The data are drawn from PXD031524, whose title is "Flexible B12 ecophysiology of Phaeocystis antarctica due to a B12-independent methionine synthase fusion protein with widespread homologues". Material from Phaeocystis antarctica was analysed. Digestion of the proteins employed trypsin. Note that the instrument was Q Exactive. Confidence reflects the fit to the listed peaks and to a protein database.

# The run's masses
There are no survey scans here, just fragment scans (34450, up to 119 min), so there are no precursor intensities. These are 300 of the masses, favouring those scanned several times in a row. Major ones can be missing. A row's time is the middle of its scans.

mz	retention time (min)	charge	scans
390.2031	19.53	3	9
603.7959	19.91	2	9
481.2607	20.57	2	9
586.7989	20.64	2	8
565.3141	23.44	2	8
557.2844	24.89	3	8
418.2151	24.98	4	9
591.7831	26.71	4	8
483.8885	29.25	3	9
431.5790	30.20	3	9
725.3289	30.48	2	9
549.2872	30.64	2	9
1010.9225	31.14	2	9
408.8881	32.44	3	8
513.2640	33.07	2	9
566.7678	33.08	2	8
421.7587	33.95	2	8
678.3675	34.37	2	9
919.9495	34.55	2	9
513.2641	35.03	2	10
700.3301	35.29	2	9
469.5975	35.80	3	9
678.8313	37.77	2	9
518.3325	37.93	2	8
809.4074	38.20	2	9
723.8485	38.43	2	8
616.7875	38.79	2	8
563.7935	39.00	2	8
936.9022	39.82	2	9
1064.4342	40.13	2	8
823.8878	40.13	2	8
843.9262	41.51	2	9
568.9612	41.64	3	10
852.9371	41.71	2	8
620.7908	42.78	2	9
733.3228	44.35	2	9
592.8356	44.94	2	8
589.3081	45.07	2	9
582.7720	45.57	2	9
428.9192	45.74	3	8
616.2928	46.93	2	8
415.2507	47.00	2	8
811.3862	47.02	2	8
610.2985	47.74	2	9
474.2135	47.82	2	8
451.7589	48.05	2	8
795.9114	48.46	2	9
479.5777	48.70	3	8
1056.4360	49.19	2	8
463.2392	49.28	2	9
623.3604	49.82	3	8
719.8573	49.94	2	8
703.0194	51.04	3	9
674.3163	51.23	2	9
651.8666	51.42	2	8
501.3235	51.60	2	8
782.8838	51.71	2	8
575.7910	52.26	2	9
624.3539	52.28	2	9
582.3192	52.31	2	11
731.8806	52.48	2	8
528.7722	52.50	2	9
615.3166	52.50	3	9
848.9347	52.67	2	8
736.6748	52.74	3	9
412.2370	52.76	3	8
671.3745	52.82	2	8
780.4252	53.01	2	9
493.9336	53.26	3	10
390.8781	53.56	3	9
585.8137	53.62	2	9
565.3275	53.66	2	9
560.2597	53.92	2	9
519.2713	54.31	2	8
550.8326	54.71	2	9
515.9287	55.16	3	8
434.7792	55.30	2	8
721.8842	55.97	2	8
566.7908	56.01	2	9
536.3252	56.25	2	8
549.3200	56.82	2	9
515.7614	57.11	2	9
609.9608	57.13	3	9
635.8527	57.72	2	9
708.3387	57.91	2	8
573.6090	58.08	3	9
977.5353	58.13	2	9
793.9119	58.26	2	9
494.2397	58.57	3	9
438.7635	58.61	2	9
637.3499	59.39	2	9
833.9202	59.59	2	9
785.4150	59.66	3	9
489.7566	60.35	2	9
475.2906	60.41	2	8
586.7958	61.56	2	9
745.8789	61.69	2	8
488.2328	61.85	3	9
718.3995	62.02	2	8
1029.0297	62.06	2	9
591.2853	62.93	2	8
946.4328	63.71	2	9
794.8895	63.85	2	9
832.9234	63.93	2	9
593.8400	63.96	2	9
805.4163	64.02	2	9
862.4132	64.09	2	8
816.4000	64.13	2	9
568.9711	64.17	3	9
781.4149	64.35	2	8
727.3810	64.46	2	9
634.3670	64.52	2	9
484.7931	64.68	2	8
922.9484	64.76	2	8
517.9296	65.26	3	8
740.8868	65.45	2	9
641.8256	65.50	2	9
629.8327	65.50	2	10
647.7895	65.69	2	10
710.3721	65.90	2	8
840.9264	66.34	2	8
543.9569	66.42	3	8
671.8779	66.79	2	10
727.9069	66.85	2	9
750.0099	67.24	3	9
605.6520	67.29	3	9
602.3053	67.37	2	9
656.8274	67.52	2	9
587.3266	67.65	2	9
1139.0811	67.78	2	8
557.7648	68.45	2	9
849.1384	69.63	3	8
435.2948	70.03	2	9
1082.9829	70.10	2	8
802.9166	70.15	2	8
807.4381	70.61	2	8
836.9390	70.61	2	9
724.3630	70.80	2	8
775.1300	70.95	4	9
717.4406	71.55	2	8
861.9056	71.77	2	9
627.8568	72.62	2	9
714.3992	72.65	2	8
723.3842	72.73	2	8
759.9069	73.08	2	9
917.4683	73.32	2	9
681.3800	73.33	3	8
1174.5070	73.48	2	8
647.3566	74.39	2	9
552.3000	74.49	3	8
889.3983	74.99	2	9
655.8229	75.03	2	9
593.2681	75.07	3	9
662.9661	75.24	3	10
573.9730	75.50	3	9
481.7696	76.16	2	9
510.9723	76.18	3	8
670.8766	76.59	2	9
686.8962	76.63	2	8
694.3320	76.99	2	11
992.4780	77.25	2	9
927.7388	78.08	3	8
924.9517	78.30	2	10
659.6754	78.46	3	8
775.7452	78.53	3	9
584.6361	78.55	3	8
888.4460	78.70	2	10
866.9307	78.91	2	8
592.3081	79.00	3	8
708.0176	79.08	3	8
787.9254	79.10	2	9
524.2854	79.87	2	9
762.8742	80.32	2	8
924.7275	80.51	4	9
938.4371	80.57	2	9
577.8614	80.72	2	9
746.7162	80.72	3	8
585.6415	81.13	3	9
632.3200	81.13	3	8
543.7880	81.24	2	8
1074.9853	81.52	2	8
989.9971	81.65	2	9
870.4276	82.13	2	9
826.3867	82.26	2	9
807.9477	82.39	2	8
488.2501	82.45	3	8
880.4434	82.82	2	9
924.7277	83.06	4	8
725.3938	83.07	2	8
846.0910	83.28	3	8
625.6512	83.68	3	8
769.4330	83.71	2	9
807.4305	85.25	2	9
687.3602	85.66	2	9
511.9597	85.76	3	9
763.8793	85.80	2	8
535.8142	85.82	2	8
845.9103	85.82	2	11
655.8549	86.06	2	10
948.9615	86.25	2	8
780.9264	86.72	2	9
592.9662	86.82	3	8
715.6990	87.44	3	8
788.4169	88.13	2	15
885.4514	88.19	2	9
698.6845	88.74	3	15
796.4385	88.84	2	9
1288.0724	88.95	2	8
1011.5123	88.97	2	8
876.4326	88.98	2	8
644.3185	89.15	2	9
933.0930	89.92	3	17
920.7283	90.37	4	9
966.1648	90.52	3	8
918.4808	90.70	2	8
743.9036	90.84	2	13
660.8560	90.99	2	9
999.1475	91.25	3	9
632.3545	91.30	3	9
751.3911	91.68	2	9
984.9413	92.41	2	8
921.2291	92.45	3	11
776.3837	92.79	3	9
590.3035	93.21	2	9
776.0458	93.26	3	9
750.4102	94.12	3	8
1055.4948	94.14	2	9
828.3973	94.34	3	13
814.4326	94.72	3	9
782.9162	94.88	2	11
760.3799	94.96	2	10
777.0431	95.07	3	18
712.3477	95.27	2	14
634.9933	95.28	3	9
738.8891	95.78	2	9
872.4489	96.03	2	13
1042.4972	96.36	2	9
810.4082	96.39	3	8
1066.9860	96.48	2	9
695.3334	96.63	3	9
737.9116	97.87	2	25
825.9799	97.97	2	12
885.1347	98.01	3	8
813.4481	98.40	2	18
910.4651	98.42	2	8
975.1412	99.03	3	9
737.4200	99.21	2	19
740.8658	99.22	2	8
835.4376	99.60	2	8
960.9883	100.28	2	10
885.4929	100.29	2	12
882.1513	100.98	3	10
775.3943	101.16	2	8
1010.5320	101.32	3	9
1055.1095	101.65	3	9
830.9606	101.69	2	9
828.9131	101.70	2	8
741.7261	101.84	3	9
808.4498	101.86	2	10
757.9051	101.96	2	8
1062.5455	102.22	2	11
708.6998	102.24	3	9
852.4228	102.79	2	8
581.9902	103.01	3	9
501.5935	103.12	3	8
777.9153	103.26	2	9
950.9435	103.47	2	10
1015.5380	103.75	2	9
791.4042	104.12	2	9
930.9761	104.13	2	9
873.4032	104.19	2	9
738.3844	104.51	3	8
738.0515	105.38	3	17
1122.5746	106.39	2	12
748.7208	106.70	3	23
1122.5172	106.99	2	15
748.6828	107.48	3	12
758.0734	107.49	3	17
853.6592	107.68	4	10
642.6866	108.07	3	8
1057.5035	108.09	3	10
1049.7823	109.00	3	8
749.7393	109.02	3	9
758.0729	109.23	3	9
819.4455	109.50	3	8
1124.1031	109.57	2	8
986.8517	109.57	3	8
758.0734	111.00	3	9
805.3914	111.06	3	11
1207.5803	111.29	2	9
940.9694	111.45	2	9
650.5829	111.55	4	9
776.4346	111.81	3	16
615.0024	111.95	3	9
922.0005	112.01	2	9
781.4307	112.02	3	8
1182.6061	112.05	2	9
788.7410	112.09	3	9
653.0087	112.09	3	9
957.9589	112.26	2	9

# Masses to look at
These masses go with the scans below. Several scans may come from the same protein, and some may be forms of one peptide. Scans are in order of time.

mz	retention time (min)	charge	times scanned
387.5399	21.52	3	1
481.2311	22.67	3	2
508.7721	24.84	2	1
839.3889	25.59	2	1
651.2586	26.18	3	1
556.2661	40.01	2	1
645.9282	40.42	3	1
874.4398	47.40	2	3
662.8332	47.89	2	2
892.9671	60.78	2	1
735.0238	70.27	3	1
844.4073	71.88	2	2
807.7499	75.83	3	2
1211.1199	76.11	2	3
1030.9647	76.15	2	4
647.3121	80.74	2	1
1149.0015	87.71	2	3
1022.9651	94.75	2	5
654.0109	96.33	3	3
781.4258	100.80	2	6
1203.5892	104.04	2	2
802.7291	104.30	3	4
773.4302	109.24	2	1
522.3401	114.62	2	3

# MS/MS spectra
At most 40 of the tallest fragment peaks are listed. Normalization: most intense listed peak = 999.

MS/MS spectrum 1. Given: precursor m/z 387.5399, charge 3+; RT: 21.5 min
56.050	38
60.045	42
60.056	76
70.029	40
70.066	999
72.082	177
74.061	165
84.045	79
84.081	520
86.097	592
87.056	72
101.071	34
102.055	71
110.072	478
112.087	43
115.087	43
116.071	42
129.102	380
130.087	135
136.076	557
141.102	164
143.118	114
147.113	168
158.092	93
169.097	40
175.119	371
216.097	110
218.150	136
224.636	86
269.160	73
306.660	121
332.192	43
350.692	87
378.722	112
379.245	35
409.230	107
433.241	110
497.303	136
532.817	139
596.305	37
Peaks accounted for: 147.113 is y1 +K, 74.061 is y1^2, 218.150 is y2 +A, 332.192 is y3 +N, 433.241 is y4 +T, 596.305 is y5 +Y, 379.245 is b3 +HKI, 129.102 is y1-18, 130.087 is y1-17, 84.081 is immonium K-17, 86.097 is immonium L/I, 87.056 is immonium N, 110.072 is immonium H, 136.076 is immonium Y
Possible sequences:
* HKIDAYTNAK | high, 99%

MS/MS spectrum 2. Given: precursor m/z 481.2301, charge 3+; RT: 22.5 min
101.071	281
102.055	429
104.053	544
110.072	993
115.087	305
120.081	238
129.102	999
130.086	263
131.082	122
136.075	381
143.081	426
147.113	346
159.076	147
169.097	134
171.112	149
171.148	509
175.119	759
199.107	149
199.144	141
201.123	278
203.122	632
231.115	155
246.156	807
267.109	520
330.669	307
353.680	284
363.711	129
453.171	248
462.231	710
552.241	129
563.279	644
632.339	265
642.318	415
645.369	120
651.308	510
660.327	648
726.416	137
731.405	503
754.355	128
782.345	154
Peaks accounted for: 175.119 is y1 +R, 246.156 is y2 +A, 462.231 is y4 +SE, 563.279 is y5 +T, 660.327 is y6 +P, 330.669 is y6^2, 199.144 is b2 +VV, 651.308 is b6, 782.345 is b7 +M, 642.318 is y6-18, 171.148 is a2, 754.355 is a7, 171.112 is internal-PT-28, 199.107 is internal-PT, 267.109 is internal-EH, 453.171 is internal-EHEG, 102.055 is immonium E, 104.053 is immonium M, 110.072 is immonium H
Possible sequences:
* VVEHEGMPTSEAR | high, 99%

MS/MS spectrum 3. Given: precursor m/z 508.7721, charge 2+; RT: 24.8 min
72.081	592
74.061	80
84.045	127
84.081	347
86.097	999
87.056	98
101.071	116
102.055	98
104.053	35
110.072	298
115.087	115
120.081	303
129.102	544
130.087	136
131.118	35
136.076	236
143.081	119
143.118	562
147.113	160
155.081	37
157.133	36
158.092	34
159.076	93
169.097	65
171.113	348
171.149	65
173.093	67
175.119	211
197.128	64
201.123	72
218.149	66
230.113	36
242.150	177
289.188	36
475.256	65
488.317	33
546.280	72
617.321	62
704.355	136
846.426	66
Peaks accounted for: 147.113 is y1 +K, 218.149 is y2 +A, 289.188 is y3 +A, 475.256 is y5 +AD, 546.280 is y6 +A, 617.321 is y7 +A, 704.355 is y8 +S, 846.426 is y10 +AA, 171.113 is b2 +GI, 242.150 is b3 +A, 129.102 is y1-18, 130.087 is y1-17, 201.123 is y2-17, 143.118 is a2, 115.087 is internal-AA-28, 143.081 is internal-AA, 159.076 is internal-AS, 230.113 is internal-AAS, 84.081 is immonium K-17, 86.097 is immonium L/I
Possible sequences:
* GIAASAAADAAK | high, 99%

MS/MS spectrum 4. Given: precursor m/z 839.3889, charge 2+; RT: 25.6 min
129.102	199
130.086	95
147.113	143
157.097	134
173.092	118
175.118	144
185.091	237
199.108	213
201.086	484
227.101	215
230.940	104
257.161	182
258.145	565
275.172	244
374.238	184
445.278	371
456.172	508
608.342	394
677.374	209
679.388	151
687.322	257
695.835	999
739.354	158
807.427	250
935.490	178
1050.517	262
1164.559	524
Peaks accounted for: 147.113 is y1 +K, 275.172 is y2 +Q, 374.238 is y3 +V, 445.278 is y4 +A, 608.342 is y5 +Y, 679.388 is y6 +A, 807.427 is y8 +GA, 935.490 is y9 +Q, 1050.517 is y10 +D, 1164.559 is y11 +N, 695.835 is y13^2 +PE, 739.354 is y14^2 +S, 201.086 is b2 +AE, 129.102 is y1-18, 130.086 is y1-17, 257.161 is y2-18, 258.145 is y2-17, 687.322 is y13-17^2, 173.092 is a2, 157.097 is internal-SP-28, 185.091 is internal-SP, 199.108 is internal-PE-28, 227.101 is internal-PE, 456.172 is internal-PEND
Possible sequences:
* AESPENDQGAAYAVQK | high, 99%

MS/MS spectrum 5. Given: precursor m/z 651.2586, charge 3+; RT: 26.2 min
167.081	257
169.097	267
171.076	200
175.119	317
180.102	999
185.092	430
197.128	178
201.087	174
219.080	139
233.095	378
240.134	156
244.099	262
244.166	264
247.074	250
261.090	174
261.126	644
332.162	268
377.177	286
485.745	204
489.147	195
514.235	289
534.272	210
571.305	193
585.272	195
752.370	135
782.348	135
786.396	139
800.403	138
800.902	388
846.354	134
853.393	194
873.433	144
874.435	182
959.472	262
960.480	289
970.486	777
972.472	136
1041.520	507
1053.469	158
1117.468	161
Peaks accounted for: 175.119 is y1 +R, 377.177 is y3 +SD, 514.235 is y4 +H, 585.272 is y5 +A, 846.354 is y7 +NM(+15.99), 1117.468 is y10 +AEA, 261.090 is b2 +EM, 782.348 is y7-64, 853.393 is y8-64, 1053.469 is y10-64, 489.147 is b4-18, 233.095 is a2
Possible sequences:
* EMMDAQEAEANM(+15.99)AHSDR | fairly high, 90%

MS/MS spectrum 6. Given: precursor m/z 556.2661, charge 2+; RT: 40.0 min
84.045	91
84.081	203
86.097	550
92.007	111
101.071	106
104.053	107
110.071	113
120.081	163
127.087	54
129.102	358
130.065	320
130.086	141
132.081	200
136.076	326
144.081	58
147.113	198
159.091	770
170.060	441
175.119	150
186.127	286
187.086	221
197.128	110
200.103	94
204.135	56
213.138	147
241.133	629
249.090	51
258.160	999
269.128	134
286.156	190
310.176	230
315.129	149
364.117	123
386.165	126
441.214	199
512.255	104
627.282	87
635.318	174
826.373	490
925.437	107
Peaks accounted for: 147.113 is y1 +K, 310.176 is y2 +Y, 441.214 is y3 +M, 512.255 is y4 +A, 627.282 is y5 +D, 826.373 is y7 +AQ, 925.437 is y8 +V, 286.156 is b2 +WV, 129.102 is y1-18, 130.086 is y1-17, 258.160 is a2, 200.103 is internal-AQ, 315.129 is internal-AQD, 386.165 is internal-AQDA, 84.045 is immonium Q-17, 84.081 is immonium K-17, 101.071 is immonium Q, 104.053 is immonium M, 136.076 is immonium Y, 159.091 is immonium W
Possible sequences:
* WVAQDAMYK | high, 99%

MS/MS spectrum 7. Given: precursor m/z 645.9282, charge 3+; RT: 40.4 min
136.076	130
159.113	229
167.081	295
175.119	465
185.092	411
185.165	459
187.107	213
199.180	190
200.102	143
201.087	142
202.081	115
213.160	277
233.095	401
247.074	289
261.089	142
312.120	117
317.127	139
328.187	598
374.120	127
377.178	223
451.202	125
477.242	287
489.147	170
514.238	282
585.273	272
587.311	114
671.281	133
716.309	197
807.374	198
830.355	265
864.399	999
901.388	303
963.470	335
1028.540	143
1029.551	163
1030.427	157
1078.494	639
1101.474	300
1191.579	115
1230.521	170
Relative to scan 5, the neutral mass is about 15.99 Da lighter. Shared peaks include scan 5's b2, y1, y3, y4 and y5. Moved by the same mass: that scan's y7 to 830.355, y10 to 1101.474.
Peaks accounted for: 175.119 is y1 +R, 377.178 is y3 +SD, 514.238 is y4 +H, 585.273 is y5 +A, 716.309 is y6 +M, 830.355 is y7 +N, 901.388 is y8 +A, 451.202 is y8^2, 1030.427 is y9 +E, 1101.474 is y10 +A, 1230.521 is y11 +E, 261.089 is b2 +EM, 671.281 is y12-17^2, 374.120 is b3-18, 489.147 is b4-18, 233.095 is a2, 317.127 is internal-ANM
Possible sequences:
* EMMDAQEAEANMAHSDR | high, 99%

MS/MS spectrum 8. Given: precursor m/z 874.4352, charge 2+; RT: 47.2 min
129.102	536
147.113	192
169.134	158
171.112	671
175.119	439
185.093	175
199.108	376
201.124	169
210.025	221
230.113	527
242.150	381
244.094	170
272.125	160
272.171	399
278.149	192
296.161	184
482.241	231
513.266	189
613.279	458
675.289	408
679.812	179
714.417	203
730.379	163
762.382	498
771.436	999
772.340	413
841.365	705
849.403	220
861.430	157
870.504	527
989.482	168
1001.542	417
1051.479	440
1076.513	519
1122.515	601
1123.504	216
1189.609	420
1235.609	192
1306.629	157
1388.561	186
Peaks accounted for: 147.113 is y1 +K, 762.382 is y8, 849.403 is y9 +S, 1051.479 is y11 +DS, 1122.515 is y12 +A, 1235.609 is y13 +L, 1306.629 is y14 +A, 171.112 is b2 +VA, 242.150 is b3 +A, 513.266 is b6 +AEA, 129.102 is y1-18, 201.124 is y2-17, 272.125 is internal-AAE
Possible sequences:
* VAAAEALADSSPMTTGGAK | fairly high, 90%
Further peaks fit a co-eluting peptide: VTQTEGMMVGPSAGAAIK [z=2] - 714.417 is y8, 771.436 is y9, 870.504 is y10, 1001.542 is y11, 1189.609 is y13

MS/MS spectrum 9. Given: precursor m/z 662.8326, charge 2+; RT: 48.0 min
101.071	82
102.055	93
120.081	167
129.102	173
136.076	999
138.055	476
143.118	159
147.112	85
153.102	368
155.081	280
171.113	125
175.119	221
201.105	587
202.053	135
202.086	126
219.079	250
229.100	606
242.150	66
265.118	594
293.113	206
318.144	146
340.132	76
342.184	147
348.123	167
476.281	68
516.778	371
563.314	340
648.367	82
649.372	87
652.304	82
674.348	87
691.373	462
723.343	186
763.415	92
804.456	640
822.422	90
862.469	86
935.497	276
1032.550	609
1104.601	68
Peaks accounted for: 175.119 is y1 +R, 476.281 is y4 +TSL, 563.314 is y5 +S, 691.373 is y6 +Q, 804.456 is y7 +L, 935.497 is y8 +M, 1032.550 is y9 +P, 516.778 is y9^2, 293.113 is b2 +YE, 674.348 is y6-17, 265.118 is a2, 201.105 is internal-PM-28, 229.100 is internal-PM, 242.150 is internal-LQ, 342.184 is internal-PML, 101.071 is immonium Q, 102.055 is immonium E, 136.076 is immonium Y
Possible sequences:
* YEPMLQSTSLR | high, 99%

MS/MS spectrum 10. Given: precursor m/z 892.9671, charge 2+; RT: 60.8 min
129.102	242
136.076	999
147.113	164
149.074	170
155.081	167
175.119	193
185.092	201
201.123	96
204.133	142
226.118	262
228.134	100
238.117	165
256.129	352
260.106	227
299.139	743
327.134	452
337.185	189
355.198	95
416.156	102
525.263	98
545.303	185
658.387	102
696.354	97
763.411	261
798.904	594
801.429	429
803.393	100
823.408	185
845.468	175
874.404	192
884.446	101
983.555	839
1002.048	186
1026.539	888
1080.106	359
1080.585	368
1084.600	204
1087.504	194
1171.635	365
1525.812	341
Peaks accounted for: no assignments
Possible sequences: unassigned

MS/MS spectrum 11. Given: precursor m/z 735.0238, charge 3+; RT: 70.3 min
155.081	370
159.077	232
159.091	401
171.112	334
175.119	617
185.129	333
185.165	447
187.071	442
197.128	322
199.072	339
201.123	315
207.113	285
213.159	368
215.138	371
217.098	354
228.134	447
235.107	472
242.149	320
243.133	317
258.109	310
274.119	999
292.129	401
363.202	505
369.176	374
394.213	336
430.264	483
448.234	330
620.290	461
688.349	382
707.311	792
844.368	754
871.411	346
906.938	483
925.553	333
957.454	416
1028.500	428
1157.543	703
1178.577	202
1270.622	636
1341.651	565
Peaks accounted for: 175.119 is y1 +R, 448.234 is y3 +C(+57.02)L, 620.290 is y5 +GD, 707.311 is y6 +S, 844.368 is y7 +H, 957.454 is y8 +L, 1028.500 is y9 +A, 1157.543 is y10 +E, 1270.622 is y11 +L, 1341.651 is y12 +A, 871.411 is y16^2, 906.938 is y17^2 +A, 235.107 is b2 +FS, 292.129 is b3 +G, 217.098 is b2-18, 274.119 is b3-18, 207.113 is a2, 159.077 is internal-GT, 171.112 is internal-VA, 185.129 is internal-AL, 215.138 is internal-LE-28, 228.134 is internal-GVA, 243.133 is internal-LE
Possible sequences:
* FSGVAGTNQALEALHSGDC(+57.02)LR | high, 99%

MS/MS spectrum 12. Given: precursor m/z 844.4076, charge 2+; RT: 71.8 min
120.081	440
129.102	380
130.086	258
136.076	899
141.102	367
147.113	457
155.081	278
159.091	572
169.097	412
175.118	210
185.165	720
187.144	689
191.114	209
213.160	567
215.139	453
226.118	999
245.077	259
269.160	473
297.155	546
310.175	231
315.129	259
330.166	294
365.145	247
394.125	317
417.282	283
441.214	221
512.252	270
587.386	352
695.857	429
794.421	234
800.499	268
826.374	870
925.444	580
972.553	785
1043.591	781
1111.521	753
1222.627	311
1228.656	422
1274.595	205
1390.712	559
Compared with scan 6, the neutral mass is about 576.28 Da heavier. The peaks in common include scan 6's y1, y2, y3, y4, y7 and y8.
Peaks accounted for: 147.113 is y1 +K, 310.175 is y2 +Y, 441.214 is y3 +M, 512.252 is y4 +A, 826.374 is y7 +AQD, 925.444 is y8 +V, 1111.521 is y9 +W, 1274.595 is y10 +Y, 213.160 is b2 +VL, 129.102 is y1-18, 130.086 is y1-17, 185.165 is a2, 315.129 is internal-AQD, 365.145 is internal-NSY, 136.076 is immonium Y, 159.091 is immonium W
Possible sequences:
* VLNSYWVAQDAMYK | high, 99%

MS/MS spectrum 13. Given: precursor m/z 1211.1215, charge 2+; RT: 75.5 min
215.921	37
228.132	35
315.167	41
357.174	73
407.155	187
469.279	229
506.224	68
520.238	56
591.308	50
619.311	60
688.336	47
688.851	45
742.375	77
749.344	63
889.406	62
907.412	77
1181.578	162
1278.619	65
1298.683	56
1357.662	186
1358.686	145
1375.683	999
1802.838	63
Peaks accounted for: 469.279 is y5, 742.375 is y8 +DGT, 1181.578 is y13, 1278.619 is y14 +P, 1375.683 is y15 +P, 688.336 is y15^2, 228.132 is b2 +IN, 357.174 is b3 +E, 520.238 is b4 +Y, 619.311 is b5 +V, 1357.662 is y15-18, 591.308 is a5, 315.167 is internal-ISN, 407.155 is internal-NEY, 506.224 is internal-NEYV
Possible sequences:
* INEYVISNIPPGPLGDDGTPGPAK | fairly high, 90%

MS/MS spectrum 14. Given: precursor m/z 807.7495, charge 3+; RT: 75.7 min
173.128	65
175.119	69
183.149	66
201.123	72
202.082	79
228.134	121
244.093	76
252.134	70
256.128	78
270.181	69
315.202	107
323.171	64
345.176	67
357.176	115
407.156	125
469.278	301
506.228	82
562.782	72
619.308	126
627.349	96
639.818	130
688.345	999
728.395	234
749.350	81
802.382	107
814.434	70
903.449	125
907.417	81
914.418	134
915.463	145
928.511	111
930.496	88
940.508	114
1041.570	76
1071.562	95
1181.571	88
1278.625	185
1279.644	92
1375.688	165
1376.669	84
The same neutral mass as scan 13, at another charge and at about the same time. The peaks in common include that scan's b2, b3, b5, y5, y13, y14, y15 and y15^2.
Peaks accounted for: 315.202 is y3 +PAK, 469.278 is y5 +PG, 627.349 is y7 +GT, 914.418 is y10 +GDD, 562.782 is y12^2 +PL, 1181.571 is y13 +G, 1278.625 is y14 +P, 639.818 is y14^2, 1375.688 is y15 +P, 688.345 is y15^2, 228.134 is b2 +IN, 357.176 is b3 +E, 619.308 is b5 +YV, 201.123 is y2-17, 915.463 is b8-18, 202.082 is internal-SN, 244.093 is internal-NE, 252.134 is internal-PPG, 256.128 is internal-GTP, 323.171 is internal-PGPA, 407.156 is internal-NEY
Possible sequences:
* INEYVISNIPPGPLGDDGTPGPAK | fairly high, 90%

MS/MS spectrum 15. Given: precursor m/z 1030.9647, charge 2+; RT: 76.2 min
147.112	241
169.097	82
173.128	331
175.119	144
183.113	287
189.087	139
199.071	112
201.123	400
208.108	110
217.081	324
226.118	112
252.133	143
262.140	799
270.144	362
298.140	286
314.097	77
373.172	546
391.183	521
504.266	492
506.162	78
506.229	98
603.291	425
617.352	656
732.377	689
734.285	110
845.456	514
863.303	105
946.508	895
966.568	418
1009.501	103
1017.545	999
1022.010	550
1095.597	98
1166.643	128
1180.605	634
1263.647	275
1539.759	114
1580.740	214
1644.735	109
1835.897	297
Peaks accounted for: 147.112 is y1 +K, 262.140 is y2 +D, 391.183 is y3 +E, 504.266 is y4 +L, 617.352 is y5 +L, 732.377 is y6 +D, 845.456 is y7 +L, 946.508 is y8 +T, 1017.545 is y9 +A, 1180.605 is y10 +Y, 1644.735 is y14, 201.123 is b2 +VT, 734.285 is b7, 373.172 is y3-18, 1263.647 is y11-64, 1580.740 is y14-64, 183.113 is b2-18, 270.144 is b3-18, 863.303 is b8-18, 173.128 is a2, 189.087 is internal-TS, 199.071 is internal-SE-18, 217.081 is internal-SE
Possible sequences:
* VTSESDDM(+15.99)YATLDLLEDK | high, 99%

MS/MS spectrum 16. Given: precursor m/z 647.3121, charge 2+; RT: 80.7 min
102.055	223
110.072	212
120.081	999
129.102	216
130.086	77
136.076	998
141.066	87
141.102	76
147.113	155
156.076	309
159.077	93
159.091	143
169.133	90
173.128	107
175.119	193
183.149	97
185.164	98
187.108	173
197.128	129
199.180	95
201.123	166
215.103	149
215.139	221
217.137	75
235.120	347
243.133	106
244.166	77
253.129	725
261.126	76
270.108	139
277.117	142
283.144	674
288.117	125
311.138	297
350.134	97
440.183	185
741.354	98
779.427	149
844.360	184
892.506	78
Peaks accounted for: 156.076 is y1 +H, 253.129 is y2 +P, 741.354 is y6, 311.138 is b2 +YF, 440.183 is b3 +E, 235.120 is y2-18, 283.144 is a2, 215.139 is internal-EI-28, 243.133 is internal-EI, 261.126 is internal-IM(+15.99), 277.117 is internal-FE, 102.055 is immonium E, 110.072 is immonium H, 120.081 is immonium F, 136.076 is immonium Y
Possible sequences:
* YFEIIM(+15.99)IDPH | high, 99%

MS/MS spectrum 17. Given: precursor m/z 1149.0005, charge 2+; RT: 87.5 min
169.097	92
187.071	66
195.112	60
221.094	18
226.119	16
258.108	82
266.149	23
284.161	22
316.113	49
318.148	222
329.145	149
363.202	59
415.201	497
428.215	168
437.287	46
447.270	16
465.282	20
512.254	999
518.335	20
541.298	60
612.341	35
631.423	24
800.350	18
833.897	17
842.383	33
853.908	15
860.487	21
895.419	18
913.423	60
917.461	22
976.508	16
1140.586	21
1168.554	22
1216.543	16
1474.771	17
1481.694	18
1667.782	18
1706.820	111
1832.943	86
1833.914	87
Peaks accounted for: 221.094 is y2 +AM, 318.148 is y3 +P, 415.201 is y4 +P, 512.254 is y5 +P, 187.071 is b2 +DA, 258.108 is b3 +A, 329.145 is b4 +A, 428.215 is b5 +V, 541.298 is b6 +I, 612.341 is b7 +A, 842.383 is b9 +DD, 913.423 is b10 +A, 895.419 is b10-18, 169.097 is internal-PA, 195.112 is internal-PP, 266.149 is internal-PPA, 363.202 is internal-PPPA
Possible sequences:
* DAAAVIADDAMGDVDEPEPPPAM | high, 99%

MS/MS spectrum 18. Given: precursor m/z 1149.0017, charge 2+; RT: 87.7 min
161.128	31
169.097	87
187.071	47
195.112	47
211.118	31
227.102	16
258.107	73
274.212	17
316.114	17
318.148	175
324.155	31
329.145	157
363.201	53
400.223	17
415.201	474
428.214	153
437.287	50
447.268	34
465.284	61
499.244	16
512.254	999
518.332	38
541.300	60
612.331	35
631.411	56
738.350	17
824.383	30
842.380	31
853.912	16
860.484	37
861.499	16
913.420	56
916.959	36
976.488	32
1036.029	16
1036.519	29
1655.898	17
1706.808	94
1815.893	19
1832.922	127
The same precursor as scan 17 and at about the same time. Shared peaks include scan 17's b5, b6, b7, b9, b10, y3, y4 and y5.
Peaks accounted for: 318.148 is y3 +PAM, 415.201 is y4 +P, 512.254 is y5 +P, 738.350 is y7 +PE, 187.071 is b2 +DA, 258.107 is b3 +A, 329.145 is b4 +A, 428.214 is b5 +V, 541.300 is b6 +I, 612.331 is b7 +A, 842.380 is b9 +DD, 913.420 is b10 +A, 824.383 is b9-18, 169.097 is internal-PA, 195.112 is internal-PP, 227.102 is internal-EP, 324.155 is internal-PEP, 363.201 is internal-PPPA
Possible sequences:
* DAAAVIADDAMGDVDEPEPPPAM | high, 99%

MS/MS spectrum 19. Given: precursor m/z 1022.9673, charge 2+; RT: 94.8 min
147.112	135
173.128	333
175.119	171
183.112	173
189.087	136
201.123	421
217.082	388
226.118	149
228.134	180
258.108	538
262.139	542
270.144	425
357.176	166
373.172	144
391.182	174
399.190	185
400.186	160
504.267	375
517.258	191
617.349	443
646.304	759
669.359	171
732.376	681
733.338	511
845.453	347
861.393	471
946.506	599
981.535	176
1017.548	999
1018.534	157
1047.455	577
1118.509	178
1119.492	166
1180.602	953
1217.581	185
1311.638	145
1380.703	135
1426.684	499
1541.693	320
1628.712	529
Compared with scan 15, this peptide measures about 15.99 Da lighter. Shared peaks include that scan's y3, y4, y5, y6, y7, y8, y9 and y10. Moved by the same mass: that scan's y14 to 1628.712.
Peaks accounted for: 147.112 is y1 +K, 262.139 is y2 +D, 391.182 is y3 +E, 504.267 is y4 +L, 617.349 is y5 +L, 732.376 is y6 +D, 845.453 is y7 +L, 946.506 is y8 +T, 1017.548 is y9 +A, 1180.602 is y10 +Y, 1311.638 is y11 +M, 1426.684 is y12 +D, 1628.712 is y14 +SD, 201.123 is b2 +VT, 1541.693 is b14, 373.172 is y3-18, 183.112 is b2-18, 270.144 is b3-18, 399.190 is b4-18, 173.128 is a2, 189.087 is internal-TS, 217.082 is internal-SE
Possible sequences:
* VTSESDDMYATLDLLEDK | high, 99%

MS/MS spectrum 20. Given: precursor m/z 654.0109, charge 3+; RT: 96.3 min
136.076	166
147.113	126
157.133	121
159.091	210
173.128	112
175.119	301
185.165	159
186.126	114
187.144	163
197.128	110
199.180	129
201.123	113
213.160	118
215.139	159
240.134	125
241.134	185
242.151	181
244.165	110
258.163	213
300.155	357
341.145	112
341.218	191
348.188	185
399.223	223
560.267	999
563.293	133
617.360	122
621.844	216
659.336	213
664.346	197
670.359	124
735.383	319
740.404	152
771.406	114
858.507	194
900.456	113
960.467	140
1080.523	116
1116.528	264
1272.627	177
Peaks accounted for: no assignments
Possible sequences: no confident match

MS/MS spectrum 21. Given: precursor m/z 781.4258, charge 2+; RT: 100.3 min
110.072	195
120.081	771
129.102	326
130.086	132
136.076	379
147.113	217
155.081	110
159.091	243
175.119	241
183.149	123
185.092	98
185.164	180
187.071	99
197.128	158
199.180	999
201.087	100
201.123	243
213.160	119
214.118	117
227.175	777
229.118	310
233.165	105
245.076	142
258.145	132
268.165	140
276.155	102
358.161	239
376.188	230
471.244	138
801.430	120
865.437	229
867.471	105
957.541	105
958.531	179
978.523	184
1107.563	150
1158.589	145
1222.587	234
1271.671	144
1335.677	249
Peaks accounted for: 147.113 is y1 +K, 276.155 is y2 +E, 865.437 is y7, 978.523 is y8 +L, 1107.563 is y9 +E, 1222.587 is y10 +D, 1335.677 is y11 +L, 227.175 is b2 +IL, 129.102 is y1-18, 130.086 is y1-17, 258.145 is y2-18, 1158.589 is y10-64, 1271.671 is y11-64, 199.180 is a2, 358.161 is internal-LDE, 471.244 is internal-LLDE
Possible sequences:
* ILLDELTEM(+15.99)LVEK | high, 99%

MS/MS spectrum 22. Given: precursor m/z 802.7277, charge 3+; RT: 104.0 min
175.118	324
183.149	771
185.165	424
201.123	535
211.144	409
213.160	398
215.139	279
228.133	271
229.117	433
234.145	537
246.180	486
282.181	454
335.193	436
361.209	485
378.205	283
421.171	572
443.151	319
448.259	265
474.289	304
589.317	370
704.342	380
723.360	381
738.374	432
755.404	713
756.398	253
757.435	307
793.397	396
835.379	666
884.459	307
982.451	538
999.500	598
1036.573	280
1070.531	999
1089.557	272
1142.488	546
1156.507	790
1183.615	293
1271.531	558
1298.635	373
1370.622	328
Peaks accounted for: 246.180 is y2 +VK, 361.209 is y3 +D, 474.289 is y4 +I, 589.317 is y5 +D, 704.342 is y6 +D, 835.379 is y7 +M, 982.451 is y8 +F, 1142.488 is y9 +C(+57.02), 1271.531 is y10 +E, 213.160 is b2 +VL, 755.404 is b8, 1036.573 is b11 +PIA, 282.181 is b3-18, 738.374 is b8-17, 185.165 is a2, 183.149 is internal-PI-28, 201.123 is internal-LS, 211.144 is internal-PI, 229.117 is internal-VE
Possible sequences:
* VLSANAQAPIAVEC(+57.02)FMDDIDVK | high, 99%

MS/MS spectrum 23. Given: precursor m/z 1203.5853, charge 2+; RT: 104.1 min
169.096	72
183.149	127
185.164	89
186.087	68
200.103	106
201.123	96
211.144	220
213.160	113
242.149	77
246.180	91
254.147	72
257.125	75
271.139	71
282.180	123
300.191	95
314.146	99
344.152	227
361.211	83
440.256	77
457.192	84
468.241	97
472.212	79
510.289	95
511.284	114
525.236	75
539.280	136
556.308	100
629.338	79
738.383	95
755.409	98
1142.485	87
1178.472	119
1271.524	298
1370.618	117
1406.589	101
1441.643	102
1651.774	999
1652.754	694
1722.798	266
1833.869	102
The same neutral mass as scan 22, in a different charge state and at about the same time. The peaks in common include scan 22's b2, b8, y2, y3, y9 and y10.
Peaks accounted for: 246.180 is y2 +VK, 361.211 is y3 +D, 1142.485 is y9, 1271.524 is y10 +E, 1370.618 is y11 +V, 1441.643 is y12 +A, 1651.774 is y14 +PI, 1722.798 is y15 +A, 213.160 is b2 +VL, 300.191 is b3 +S, 556.308 is b6 +ANA, 755.409 is b8 +QA, 1833.869 is y16-17, 282.180 is b3-18, 468.241 is b5-17, 539.280 is b6-17, 738.383 is b8-17, 185.164 is a2, 169.096 is internal-AP, 183.149 is internal-PI-28, 186.087 is internal-AN, 200.103 is internal-AQ, 201.123 is internal-LS, 211.144 is internal-PI, 257.125 is internal-ANA, 271.139 is internal-AQA, 314.146 is internal-NAQ, 510.289 is internal-PIAVE
Possible sequences:
* VLSANAQAPIAVEC(+57.02)FMDDIDVK | high, 99%

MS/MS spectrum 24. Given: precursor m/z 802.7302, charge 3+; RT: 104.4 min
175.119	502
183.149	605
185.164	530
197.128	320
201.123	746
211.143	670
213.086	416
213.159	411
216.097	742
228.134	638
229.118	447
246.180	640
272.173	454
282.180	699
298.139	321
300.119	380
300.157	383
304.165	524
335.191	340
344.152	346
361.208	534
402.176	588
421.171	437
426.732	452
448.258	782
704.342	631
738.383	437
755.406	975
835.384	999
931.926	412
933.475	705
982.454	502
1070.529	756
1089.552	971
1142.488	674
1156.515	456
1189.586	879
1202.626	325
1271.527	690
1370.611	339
The same precursor as scan 22 and at about the same time. Recurring here: scan 22's b8, y2, y3, y6, y7, y8, y9 and y10.
Peaks accounted for: 246.180 is y2 +VK, 361.208 is y3 +D, 704.342 is y6 +DDI, 835.384 is y7 +M, 982.454 is y8 +F, 1142.488 is y9 +C(+57.02), 1271.527 is y10 +E, 1370.611 is y11 +V, 213.159 is b2 +VL, 755.406 is b8, 282.180 is b3-18, 738.383 is b8-17, 185.164 is a2, 300.157 is internal-AVE
Possible sequences:
* VLSANAQAPIAVEC(+57.02)FMDDIDVK | fairly high, 90%

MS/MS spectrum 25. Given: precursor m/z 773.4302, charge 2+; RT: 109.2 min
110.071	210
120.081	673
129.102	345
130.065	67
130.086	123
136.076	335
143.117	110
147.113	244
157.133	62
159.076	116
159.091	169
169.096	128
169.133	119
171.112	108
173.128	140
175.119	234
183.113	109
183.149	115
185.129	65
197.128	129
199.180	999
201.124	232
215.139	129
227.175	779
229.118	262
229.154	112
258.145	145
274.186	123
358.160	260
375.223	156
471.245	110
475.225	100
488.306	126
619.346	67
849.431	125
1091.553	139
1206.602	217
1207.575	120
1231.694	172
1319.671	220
Relative to scan 21, the neutral mass is about 15.99 Da lighter. The peaks in common include that scan's b2 and y1. Moved by the same mass: scan 21's y7 to 849.431, y9 to 1091.553, y11 to 1319.671.
Peaks accounted for: 147.113 is y1 +K, 375.223 is y3 +VE, 488.306 is y4 +L, 619.346 is y5 +M, 849.431 is y7 +TE, 1091.553 is y9 +EL, 1319.671 is y11 +LD, 227.175 is b2 +IL, 129.102 is y1-18, 130.086 is y1-17, 258.145 is y2-18, 199.180 is a2, 197.128 is internal-LT-18, 201.124 is internal-LD-28, 215.139 is internal-LT, 229.118 is internal-LD, 358.160 is internal-LDE, 471.245 is internal-LLDE
Possible sequences:
* ILLDELTEMLVEK | high, 99%

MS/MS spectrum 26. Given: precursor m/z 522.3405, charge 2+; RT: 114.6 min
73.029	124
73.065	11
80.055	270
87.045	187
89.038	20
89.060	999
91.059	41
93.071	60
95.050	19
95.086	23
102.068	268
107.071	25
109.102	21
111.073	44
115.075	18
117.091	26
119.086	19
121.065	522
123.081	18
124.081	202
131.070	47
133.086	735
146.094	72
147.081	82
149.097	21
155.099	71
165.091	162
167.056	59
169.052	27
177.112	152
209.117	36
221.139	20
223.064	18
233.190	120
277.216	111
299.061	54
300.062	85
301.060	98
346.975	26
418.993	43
Peaks accounted for: no assignments
Possible sequences: no reliable match

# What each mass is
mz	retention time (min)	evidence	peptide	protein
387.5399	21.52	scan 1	HKIDAYTNAK	Heat shock protein 70 (A0A7S0NFU7)
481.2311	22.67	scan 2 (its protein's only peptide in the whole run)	VVEHEGMPTSEAR	RNA helicase (A0A7S0I0Q3) (rests on one peptide)
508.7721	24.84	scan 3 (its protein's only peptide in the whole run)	GIAASAAADAAK	ABC transporter domain-containing protein (A0A7S0EGV6) (rests on one peptide)
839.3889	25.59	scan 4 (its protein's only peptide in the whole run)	AESPENDQGAAYAVQK	Peptide-methionine (R)-S-oxide reductase (A0A7S0HX79) (rests on one peptide)
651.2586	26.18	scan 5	EMMDAQEAEANM(+15.99)AHSDR	Heat shock protein 70 (A0A7S0NFU7)
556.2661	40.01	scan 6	WVAQDAMYK	Ribosomal protein L15 (A0A7S0HAE4)
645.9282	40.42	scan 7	EMMDAQEAEANMAHSDR	Heat shock protein 70 (A0A7S0NFU7)
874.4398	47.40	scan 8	VAAAEALADSSPMTTGGAK	V-type proton ATPase subunit D (A0A7S0HZB4)
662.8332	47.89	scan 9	YEPMLQSTSLR	Uncharacterized protein (A0A6T7RXJ0)
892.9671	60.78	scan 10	unlabelled	-
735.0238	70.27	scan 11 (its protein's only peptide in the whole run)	FSGVAGTNQALEALHSGDC(+57.02)LR	S-(hydroxymethyl)glutathione dehydrogenase (A0A7S0I671) (rests on one peptide)
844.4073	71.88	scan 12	VLNSYWVAQDAMYK	Ribosomal protein L15 (A0A7S0HAE4)
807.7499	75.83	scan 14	INEYVISNIPPGPLGDDGTPGPAK	Heat shock protein 70 (A0A7S0NFU7)
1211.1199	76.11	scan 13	INEYVISNIPPGPLGDDGTPGPAK	Heat shock protein 70 (A0A7S0NFU7)
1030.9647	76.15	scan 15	VTSESDDM(+15.99)YATLDLLEDK	Uncharacterized protein (A0A6T7RXJ0)
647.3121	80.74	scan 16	YFEIIM(+15.99)IDPH	Ribosomal protein L15 (A0A7S0HAE4)
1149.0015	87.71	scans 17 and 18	DAAAVIADDAMGDVDEPEPPPAM	Uncharacterized protein (A0A6T7RXJ0)
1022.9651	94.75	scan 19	VTSESDDMYATLDLLEDK	Uncharacterized protein (A0A6T7RXJ0)
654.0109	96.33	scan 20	unlabelled	-
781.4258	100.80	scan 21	ILLDELTEM(+15.99)LVEK	Peptidase M41 domain-containing protein (A0A6T7TIZ0)
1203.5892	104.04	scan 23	VLSANAQAPIAVEC(+57.02)FMDDIDVK	Heat shock protein 70 (A0A7S0NFU7)
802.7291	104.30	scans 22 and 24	VLSANAQAPIAVEC(+57.02)FMDDIDVK	Heat shock protein 70 (A0A7S0NFU7)
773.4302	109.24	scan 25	ILLDELTEMLVEK	Peptidase M41 domain-containing protein (A0A6T7TIZ0)
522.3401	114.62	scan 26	unlabelled	-

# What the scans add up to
- Scans 1, 5, 7, 13, 14, 22, 23 and 24: 4 peptides of Heat shock protein 70 (PANT1444_LOCUS20574, A0A7S0NFU7). These scans cover residues 249-258, 273-294, 481-504 and 616-632 of its 858 residues.
- Scans 6, 12 and 16: 3 peptides of Ribosomal protein L15 (PANT1444_LOCUS1709, A0A7S0HAE4). These scans cover residues 115-138 of its 204 residues.
- Scans 9, 15, 17, 18 and 19: 3 peptides of Uncharacterized protein (PANT1444_LOCUS11019, A0A6T7RXJ0). These scans cover residues 89-99, 136-153 and 176-198 of its 198 residues.